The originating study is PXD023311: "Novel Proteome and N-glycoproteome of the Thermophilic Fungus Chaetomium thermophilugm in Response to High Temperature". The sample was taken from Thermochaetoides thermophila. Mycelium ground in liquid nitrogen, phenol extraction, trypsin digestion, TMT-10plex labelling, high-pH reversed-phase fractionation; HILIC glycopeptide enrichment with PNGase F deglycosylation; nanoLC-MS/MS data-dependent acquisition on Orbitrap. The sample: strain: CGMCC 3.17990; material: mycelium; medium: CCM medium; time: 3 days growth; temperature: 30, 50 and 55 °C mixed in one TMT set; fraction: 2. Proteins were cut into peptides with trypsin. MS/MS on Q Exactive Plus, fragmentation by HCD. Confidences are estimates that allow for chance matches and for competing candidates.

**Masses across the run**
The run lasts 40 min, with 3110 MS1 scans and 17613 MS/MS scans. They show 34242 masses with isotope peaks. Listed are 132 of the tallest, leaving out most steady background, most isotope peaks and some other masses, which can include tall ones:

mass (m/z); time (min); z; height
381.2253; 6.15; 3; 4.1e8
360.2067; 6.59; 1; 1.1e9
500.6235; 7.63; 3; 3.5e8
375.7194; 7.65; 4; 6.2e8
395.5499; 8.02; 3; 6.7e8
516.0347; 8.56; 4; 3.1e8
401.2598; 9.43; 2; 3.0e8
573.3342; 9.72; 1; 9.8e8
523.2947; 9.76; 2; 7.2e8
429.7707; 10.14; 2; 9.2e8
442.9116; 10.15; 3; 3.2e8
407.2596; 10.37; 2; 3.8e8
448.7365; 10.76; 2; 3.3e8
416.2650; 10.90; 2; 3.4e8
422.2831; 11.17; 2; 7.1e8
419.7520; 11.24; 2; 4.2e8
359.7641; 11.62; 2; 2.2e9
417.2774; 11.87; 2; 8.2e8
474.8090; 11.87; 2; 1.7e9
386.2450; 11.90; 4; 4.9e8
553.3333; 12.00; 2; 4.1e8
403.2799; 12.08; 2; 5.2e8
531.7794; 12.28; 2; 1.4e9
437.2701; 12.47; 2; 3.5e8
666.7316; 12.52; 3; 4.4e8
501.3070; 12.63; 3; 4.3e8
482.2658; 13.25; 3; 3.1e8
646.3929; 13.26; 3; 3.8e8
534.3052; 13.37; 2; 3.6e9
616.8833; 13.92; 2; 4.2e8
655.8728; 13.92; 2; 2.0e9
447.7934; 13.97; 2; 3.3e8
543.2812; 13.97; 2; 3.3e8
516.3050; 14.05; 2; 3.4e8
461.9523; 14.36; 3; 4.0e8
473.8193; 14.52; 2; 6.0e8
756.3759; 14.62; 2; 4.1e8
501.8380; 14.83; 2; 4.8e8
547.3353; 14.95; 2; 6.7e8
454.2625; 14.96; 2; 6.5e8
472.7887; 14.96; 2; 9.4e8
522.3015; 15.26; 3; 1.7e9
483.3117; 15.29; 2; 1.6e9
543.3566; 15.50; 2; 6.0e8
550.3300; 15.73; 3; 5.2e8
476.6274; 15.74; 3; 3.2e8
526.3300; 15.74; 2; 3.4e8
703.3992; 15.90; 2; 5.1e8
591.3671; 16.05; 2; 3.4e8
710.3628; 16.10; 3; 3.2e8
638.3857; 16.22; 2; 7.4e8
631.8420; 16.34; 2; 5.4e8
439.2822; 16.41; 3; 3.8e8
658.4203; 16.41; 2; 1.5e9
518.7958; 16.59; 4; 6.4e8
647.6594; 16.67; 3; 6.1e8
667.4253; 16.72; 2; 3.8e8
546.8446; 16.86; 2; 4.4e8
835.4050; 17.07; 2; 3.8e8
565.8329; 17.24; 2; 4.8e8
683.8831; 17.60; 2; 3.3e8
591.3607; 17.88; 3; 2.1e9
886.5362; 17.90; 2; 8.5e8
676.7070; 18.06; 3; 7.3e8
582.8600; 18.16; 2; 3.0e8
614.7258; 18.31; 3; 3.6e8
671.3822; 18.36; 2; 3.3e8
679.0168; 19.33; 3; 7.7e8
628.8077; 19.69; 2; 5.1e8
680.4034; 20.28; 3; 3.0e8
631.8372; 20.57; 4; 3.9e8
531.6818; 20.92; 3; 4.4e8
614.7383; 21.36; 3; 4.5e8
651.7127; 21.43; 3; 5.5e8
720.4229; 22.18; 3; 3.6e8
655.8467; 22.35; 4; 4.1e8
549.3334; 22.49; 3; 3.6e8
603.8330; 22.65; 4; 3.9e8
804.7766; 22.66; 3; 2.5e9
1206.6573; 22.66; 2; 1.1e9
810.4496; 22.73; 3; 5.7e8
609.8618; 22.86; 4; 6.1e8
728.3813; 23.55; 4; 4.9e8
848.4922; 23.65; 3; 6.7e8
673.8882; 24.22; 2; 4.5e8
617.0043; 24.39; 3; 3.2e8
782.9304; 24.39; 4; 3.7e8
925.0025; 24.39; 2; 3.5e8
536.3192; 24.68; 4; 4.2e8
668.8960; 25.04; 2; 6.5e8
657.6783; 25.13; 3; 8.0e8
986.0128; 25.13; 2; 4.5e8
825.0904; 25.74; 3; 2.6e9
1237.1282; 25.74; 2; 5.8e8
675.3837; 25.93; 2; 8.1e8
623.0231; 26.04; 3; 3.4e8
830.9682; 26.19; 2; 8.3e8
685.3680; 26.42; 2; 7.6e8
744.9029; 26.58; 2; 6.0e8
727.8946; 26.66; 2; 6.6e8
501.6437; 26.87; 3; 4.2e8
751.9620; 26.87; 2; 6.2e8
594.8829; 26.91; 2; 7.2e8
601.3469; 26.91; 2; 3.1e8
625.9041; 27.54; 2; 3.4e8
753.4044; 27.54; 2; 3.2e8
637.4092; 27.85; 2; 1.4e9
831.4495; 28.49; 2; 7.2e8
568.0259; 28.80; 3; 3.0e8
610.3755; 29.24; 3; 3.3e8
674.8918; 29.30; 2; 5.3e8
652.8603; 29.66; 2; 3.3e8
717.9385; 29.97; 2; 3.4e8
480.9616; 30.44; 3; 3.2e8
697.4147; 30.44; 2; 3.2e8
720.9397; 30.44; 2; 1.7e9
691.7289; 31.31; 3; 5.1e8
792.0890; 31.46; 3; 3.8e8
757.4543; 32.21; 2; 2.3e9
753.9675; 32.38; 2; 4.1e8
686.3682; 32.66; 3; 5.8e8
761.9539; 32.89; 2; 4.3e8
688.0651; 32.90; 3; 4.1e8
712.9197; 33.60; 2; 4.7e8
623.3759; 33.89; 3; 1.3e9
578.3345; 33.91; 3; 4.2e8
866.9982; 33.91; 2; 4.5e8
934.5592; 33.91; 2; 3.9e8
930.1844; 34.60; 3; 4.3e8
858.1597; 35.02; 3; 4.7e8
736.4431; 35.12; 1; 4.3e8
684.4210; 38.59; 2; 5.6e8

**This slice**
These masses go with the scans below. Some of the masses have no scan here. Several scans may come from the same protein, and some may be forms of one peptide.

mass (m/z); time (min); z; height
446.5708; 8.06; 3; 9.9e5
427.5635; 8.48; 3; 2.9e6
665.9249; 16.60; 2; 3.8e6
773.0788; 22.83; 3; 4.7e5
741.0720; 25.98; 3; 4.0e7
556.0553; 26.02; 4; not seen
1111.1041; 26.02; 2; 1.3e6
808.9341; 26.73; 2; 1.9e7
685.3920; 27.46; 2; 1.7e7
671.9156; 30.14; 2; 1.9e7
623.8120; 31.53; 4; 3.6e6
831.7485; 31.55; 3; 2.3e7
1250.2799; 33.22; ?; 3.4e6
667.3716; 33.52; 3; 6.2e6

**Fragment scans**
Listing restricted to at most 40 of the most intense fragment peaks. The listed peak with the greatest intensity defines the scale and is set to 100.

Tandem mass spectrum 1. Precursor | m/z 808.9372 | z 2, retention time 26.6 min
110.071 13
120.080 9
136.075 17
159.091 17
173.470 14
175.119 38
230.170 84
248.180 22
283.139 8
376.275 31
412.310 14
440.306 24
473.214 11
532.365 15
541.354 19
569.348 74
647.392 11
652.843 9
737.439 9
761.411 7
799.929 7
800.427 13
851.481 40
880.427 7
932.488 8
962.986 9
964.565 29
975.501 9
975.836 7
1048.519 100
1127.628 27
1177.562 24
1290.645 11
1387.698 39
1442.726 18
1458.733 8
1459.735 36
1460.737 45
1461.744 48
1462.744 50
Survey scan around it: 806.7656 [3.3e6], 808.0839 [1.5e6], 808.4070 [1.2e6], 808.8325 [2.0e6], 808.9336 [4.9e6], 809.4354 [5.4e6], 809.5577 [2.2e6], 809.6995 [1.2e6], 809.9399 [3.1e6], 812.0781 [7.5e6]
Hits: {"(tmt)-PLEPANIYWER": "99%"}
Labelled peaks: y1 (175.12), y6 (880.43), y8 (1048.52), y9 (1177.56), y10 (1290.65), b2 (440.31), b3 (569.35), b5 (737.44), b6 (851.48), b7 (964.57), b8 (1127.63), y3-NH3 (473.21), a2 (412.31), a3 (541.35), precursor-H2O^2 (799.93), precursor-NH3^2 (800.43), int(PAN) (283.14), imm Y (136.08), imm W (159.09), whole tag (230.17)

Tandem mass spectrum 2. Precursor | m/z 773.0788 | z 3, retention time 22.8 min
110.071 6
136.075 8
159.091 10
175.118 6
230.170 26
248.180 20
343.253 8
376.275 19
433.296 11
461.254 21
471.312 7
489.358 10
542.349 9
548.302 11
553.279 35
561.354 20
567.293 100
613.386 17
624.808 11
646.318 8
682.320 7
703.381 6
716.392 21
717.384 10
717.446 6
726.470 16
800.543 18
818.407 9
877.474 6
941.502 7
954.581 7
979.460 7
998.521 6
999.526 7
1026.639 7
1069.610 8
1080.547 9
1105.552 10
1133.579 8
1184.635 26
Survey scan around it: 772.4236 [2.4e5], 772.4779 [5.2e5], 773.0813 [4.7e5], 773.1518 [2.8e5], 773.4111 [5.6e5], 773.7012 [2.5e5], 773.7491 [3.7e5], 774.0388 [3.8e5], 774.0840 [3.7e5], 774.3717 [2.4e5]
Hits: {"(tmt)-IQAAILDDDPDEEK(tmt)MR": "90%"}
Labelled peaks: y1 (175.12), y5^2 (461.25), y7 (1133.58), y7^2 (567.29), y8^2 (624.81), y9^2 (682.32), b1 (343.25), b2 (471.31), b3 (542.35), b4 (613.39), b5 (726.47), b7 (954.58), b8 (1069.61), b9 (1184.64), whole tag (230.17)

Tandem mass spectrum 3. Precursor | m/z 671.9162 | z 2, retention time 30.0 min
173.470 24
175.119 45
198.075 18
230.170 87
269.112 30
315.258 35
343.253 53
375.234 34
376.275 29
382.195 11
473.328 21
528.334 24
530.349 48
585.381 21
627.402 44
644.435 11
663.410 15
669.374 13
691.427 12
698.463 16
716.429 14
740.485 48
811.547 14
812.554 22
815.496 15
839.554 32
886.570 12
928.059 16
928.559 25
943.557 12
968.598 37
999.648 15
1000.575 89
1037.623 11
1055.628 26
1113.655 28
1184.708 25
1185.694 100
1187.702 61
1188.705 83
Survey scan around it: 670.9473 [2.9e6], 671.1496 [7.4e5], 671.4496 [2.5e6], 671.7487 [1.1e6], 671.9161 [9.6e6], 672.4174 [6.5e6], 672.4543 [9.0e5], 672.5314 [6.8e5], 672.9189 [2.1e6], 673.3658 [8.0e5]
Hits: {"(tmt)-IGQVIVESLR": "99%"}
Labelled peaks: y1 (175.12), y3 (375.23), y6 (716.43), y7 (815.50), y8 (943.56), y9 (1000.58), b1 (343.25), b3 (528.33), b4 (627.40), b5 (740.49), b6 (839.55), b7 (968.60), b8 (1055.63), b8-H2O (1037.62), a1 (315.26), whole tag (230.17)

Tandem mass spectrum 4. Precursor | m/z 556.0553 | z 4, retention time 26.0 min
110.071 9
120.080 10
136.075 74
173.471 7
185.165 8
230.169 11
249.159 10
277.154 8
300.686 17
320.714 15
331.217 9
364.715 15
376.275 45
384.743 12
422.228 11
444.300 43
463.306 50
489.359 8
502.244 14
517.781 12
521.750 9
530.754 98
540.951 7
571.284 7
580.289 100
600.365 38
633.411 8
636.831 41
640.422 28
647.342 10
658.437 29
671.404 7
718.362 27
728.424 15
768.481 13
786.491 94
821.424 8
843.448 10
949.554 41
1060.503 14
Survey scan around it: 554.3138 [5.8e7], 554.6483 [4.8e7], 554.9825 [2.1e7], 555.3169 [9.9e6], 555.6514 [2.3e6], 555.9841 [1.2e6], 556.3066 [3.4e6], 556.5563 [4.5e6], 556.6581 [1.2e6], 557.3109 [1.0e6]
Hits: {"(tmt)-TILTQYLVGC(cam)DGAHSK(tmt)": "99%"}
Labelled peaks: y1 (376.28), y2 (463.31), y3 (600.37), y3^2 (300.69), y4 (671.40), y5 (728.42), y5^2 (364.72), y6 (843.45), y6^2 (422.23), y7^2 (502.24), y8 (1060.50), y8^2 (530.75), y9^2 (580.29), y10^2 (636.83), y11^2 (718.36), b1 (331.22), b2 (444.30), b4 (658.44), b5 (786.49), b6 (949.55), y8-H2O^2 (521.75), y9-H2O^2 (571.28), b4-H2O (640.42), b5-H2O (768.48), int(YL-CO) (249.16), int(YL) (277.15), imm H (110.07), imm Y (136.08), whole tag (230.17)

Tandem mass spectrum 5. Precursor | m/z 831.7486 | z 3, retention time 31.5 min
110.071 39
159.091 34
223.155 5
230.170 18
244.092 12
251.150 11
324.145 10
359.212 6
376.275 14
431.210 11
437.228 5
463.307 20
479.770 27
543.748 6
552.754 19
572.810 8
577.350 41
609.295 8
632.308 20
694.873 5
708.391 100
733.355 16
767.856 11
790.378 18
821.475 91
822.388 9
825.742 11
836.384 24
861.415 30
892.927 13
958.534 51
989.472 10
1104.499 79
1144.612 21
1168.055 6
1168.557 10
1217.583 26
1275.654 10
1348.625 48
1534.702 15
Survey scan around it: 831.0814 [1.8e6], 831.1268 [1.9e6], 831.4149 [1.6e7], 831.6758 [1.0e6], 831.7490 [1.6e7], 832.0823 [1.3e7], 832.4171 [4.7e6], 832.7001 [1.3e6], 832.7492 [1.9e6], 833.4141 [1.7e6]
Hits: {"(tmt)-ESGETGAQDIMWHLMNSK(tmt) with an M+1 precursor": "99%"}
Labelled peaks: y1 (376.28), y2 (463.31), y3 (577.35), y4 (708.39), y5 (821.48), y6 (958.53), y6^2 (479.77), y7 (1144.61), y7^2 (572.81), y8 (1275.65), y9^2 (694.87), b1 (359.21), b4 (632.31), b5 (733.36), b6 (790.38), b7 (861.42), b8 (989.47), b9 (1104.50), b10 (1217.58), b11 (1348.63), b12 (1534.70), b13^2 (836.38), b14^2 (892.93), y2-H2O^2 (223.16), precursor-NH3^3 (825.74), int(QD) (244.09), int(HL) (251.15), int(WH) (324.15), int(IMW) (431.21), int(WHL) (437.23), imm H (110.07), imm W (159.09), whole tag (230.17)

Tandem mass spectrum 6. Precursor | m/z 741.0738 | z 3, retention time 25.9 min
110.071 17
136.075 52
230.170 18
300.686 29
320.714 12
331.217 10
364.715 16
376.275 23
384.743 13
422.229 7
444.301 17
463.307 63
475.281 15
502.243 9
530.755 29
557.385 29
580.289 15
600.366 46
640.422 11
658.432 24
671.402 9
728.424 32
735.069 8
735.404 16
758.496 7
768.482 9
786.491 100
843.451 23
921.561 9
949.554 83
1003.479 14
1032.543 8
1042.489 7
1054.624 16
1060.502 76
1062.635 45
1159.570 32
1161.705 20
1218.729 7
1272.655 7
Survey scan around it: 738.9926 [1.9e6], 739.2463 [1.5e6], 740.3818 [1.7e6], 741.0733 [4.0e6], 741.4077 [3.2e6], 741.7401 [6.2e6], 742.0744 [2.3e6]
The same neutral mass as scan 4, in a different charge state and at about the same time. The peaks in common include scan 4's y5, y5^2, y6, y6^2, y7^2, y8, y8^2 and y9^2.
Hits: {"(tmt)-TILTQYLVGC(cam)DGAHSK(tmt)": "99%"}
Labelled peaks: y1 (376.28), y2 (463.31), y3 (600.37), y3^2 (300.69), y4 (671.40), y5 (728.42), y5^2 (364.72), y6 (843.45), y6^2 (422.23), y7 (1003.48), y7^2 (502.24), y8 (1060.50), y8^2 (530.76), y9 (1159.57), y9^2 (580.29), y10 (1272.66), b1 (331.22), b2 (444.30), b3 (557.39), b4 (658.43), b5 (786.49), b6 (949.55), b7 (1062.64), b8 (1161.71), b9 (1218.73), y8-H2O (1042.49), b4-H2O (640.42), b5-H2O (768.48), a5 (758.50), a6 (921.56), precursor-H2O^3 (735.07), imm H (110.07), imm Y (136.08), whole tag (230.17), precursor-H2O^3 iso1 (735.40)

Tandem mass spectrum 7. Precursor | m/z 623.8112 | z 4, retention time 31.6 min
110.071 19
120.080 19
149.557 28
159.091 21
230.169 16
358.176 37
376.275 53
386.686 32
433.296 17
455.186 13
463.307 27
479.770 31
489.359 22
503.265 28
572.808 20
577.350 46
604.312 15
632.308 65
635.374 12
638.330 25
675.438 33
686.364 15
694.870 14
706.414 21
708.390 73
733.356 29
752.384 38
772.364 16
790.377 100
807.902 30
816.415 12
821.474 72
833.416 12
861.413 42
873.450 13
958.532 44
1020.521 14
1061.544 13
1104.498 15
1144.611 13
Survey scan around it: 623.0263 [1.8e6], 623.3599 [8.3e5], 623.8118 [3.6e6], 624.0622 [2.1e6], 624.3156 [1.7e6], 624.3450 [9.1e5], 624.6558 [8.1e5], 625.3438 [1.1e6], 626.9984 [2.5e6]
Hits: {"(tmt)-ESGETGAQDIMWHLMNSK(tmt)": "99%"}
Labelled peaks: y1 (376.28), y2 (463.31), y3 (577.35), y4 (708.39), y5 (821.47), y6 (958.53), y6^2 (479.77), y7 (1144.61), y7^2 (572.81), y8^2 (638.33), y9^2 (694.87), y10^2 (752.38), y11^2 (816.42), b3 (503.27), b4 (632.31), b5 (733.36), b6 (790.38), b7 (861.41), b9 (1104.50), y9-NH3^2 (686.36), y11-NH3^2 (807.90), b6-H2O (772.36), a4 (604.31), a7 (833.42), int(MWH) (455.19), imm H (110.07), imm W (159.09), whole tag (230.17)

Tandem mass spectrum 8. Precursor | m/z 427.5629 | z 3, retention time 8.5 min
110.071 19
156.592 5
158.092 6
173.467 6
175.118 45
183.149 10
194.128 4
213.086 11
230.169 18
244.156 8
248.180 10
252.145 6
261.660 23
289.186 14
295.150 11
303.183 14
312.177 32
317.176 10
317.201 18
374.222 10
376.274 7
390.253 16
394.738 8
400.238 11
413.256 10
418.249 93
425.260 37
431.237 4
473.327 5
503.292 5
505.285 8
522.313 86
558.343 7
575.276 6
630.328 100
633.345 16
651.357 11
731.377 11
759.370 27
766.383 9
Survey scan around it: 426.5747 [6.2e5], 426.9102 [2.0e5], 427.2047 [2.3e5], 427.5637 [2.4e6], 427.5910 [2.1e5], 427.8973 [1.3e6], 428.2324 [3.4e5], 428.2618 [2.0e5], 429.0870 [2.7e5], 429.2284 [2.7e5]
Hits: {"(tmt)-STPDEPLHR": "99%"}
Labelled peaks: y1 (175.12), y2 (312.18), y2^2 (156.59), y3 (425.26), y4 (522.31), y4^2 (261.66), y5 (651.36), y6 (766.38), b1 (317.20), b2 (418.25), b4 (630.33), b5 (759.37), y1-NH3 (158.09), y2-NH3 (295.15), y4-NH3 (505.29), y5-H2O (633.35), y5-H2O^2 (317.18), b2-H2O (400.24), a2 (390.25), a5 (731.38), int(PD) (213.09), imm H (110.07), whole tag (230.17)

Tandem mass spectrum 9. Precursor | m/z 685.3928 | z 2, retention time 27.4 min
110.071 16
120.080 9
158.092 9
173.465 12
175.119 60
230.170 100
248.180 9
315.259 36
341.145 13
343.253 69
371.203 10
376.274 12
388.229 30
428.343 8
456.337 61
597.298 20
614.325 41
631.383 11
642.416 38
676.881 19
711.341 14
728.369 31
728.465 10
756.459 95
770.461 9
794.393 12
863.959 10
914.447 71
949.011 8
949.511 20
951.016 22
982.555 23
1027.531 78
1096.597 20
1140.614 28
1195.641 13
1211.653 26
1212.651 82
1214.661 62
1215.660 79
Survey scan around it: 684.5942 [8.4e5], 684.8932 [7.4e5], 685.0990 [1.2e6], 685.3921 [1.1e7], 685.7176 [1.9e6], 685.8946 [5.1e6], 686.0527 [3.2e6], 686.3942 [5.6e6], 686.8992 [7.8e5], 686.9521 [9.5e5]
Hits: {"(tmt)-LLWNPENVR": "99%"}
Labelled peaks: y1 (175.12), y3 (388.23), y5 (614.33), y6 (728.37), y7 (914.45), y8 (1027.53), b1 (343.25), b2 (456.34), b3 (642.42), b4 (756.46), b6 (982.56), b7 (1096.60), y1-NH3 (158.09), y3-NH3 (371.20), y5-NH3 (597.30), y6-NH3 (711.34), a1 (315.26), a2 (428.34), a4 (728.47), precursor-NH3^2 (676.88), int(NPE) (341.15), whole tag (230.17)

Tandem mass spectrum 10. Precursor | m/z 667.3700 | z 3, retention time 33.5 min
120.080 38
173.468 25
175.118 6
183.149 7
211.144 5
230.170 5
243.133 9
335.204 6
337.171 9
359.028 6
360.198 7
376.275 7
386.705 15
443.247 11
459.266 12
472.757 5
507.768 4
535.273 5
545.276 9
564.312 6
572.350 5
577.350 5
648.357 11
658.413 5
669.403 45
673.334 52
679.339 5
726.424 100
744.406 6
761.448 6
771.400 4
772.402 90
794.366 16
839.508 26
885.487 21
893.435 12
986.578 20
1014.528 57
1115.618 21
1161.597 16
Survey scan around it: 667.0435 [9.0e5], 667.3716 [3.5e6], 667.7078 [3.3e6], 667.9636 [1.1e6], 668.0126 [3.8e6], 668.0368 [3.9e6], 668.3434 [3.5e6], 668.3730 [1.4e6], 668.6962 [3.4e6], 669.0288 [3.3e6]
Hits: {"(tmt)-EGEQVIEFLGPIVGQR": "99%"}
Labelled peaks: y1 (175.12), y3 (360.20), y4 (459.27), y5 (572.35), y6 (669.40), y6^2 (335.20), y7 (726.42), y8 (839.51), y9 (986.58), y10 (1115.62), b3 (545.28), b4 (673.33), b5 (772.40), b6 (885.49), b7 (1014.53), b8 (1161.60), a5 (744.41), int(PI-CO) (183.15), int(PI) (211.14), int(IE) (243.13), imm F (120.08), whole tag (230.17)

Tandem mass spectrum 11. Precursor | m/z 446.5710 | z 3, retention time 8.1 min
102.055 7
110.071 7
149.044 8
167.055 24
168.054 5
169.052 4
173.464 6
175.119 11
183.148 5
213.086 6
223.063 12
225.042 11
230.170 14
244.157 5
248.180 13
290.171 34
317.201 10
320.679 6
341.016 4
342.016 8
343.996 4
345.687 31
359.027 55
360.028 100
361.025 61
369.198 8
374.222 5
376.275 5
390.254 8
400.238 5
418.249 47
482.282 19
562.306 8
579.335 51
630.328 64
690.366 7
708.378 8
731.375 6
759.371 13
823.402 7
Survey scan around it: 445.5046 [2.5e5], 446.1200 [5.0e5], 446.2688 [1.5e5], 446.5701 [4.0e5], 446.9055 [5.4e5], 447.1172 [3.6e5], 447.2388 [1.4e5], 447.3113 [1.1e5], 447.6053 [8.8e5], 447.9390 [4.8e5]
Compared with scan 8, the neutral mass is about 57.02 Da heavier. Recurring here: scan 8's b1, b2, b4, b5 and y1. Moved by the same mass, divided by the ion's charge: that scan's y2 to 369.20, y3 to 482.28, y4 to 579.34, y4^2 to 290.17, y5 to 708.38.
Hits: {"(tmt)-STPDEPLH(cam)R": "90%"}
Labelled peaks: y1 (175.12), y2 (369.20), y3 (482.28), y4 (579.34), y4^2 (290.17), y5 (708.38), y6 (823.40), b1 (317.20), b2 (418.25), b4 (630.33), b5 (759.37), y4-NH3 (562.31), y5-H2O (690.37), y5-H2O^2 (345.69), b2-H2O (400.24), a2 (390.25), a5 (731.38), int(PD) (213.09), imm E (102.06), imm H (110.07), whole tag (230.17)

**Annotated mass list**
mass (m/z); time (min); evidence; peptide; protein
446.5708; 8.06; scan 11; (tmt)-STPDEPLH(cam)R; Phenol 2-monooxygenase-like protein (G0SDZ2)
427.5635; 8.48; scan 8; (tmt)-STPDEPLHR; Phenol 2-monooxygenase-like protein (G0SDZ2)
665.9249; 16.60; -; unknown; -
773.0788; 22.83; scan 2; (tmt)-IQAAILDDDPDEEK(tmt)MR; TBP-associated factor 6 (G0S770)
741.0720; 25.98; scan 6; (tmt)-TILTQYLVGC(cam)DGAHSK(tmt); Phenol 2-monooxygenase-like protein (G0SDZ2)
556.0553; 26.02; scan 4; (tmt)-TILTQYLVGC(cam)DGAHSK(tmt); Phenol 2-monooxygenase-like protein (G0SDZ2)
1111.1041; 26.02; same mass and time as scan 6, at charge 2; (tmt)-TILTQYLVGC(cam)DGAHSK(tmt); Phenol 2-monooxygenase-like protein (G0SDZ2)
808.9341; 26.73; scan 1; (tmt)-PLEPANIYWER; Uncharacterized protein (G0SCR1)
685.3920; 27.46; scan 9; (tmt)-LLWNPENVR; TBP-associated factor 6 (G0S770)
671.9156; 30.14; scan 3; (tmt)-IGQVIVESLR; TBP-associated factor 6 (G0S770)
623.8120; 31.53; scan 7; (tmt)-ESGETGAQDIMWHLMNSK(tmt); Uncharacterized protein (G0SCR1)
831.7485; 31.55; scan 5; (tmt)-ESGETGAQDIMWHLMNSK(tmt) with an M+1 precursor; Uncharacterized protein (G0SCR1)
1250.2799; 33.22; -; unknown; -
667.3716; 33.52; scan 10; (tmt)-EGEQVIEFLGPIVGQR; TBP-associated factor 6 (G0S770)

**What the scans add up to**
- Scans 1, 5 and 7: 2 peptides of Uncharacterized protein (CTHT_0058120, G0SCR1, Chaetomium thermophilum). These scans cover residues 333-350 and 580-590 of its 594 residues.
- Scans 2, 3, 9 and 10: 4 peptides of TBP-associated factor 6 (CTHT_0027640, G0S770, Chaetomium thermophilum). These scans cover residues 9-17, 43-52, 197-212 and 445-460 of its 480 residues.
- Scans 4, 6, 8 and 11: 2 peptides of Phenol 2-monooxygenase-like protein (CTHT_0053520, G0SDZ2, Chaetomium thermophilum). These scans cover residues 146-154 and 228-243 of its 683 residues.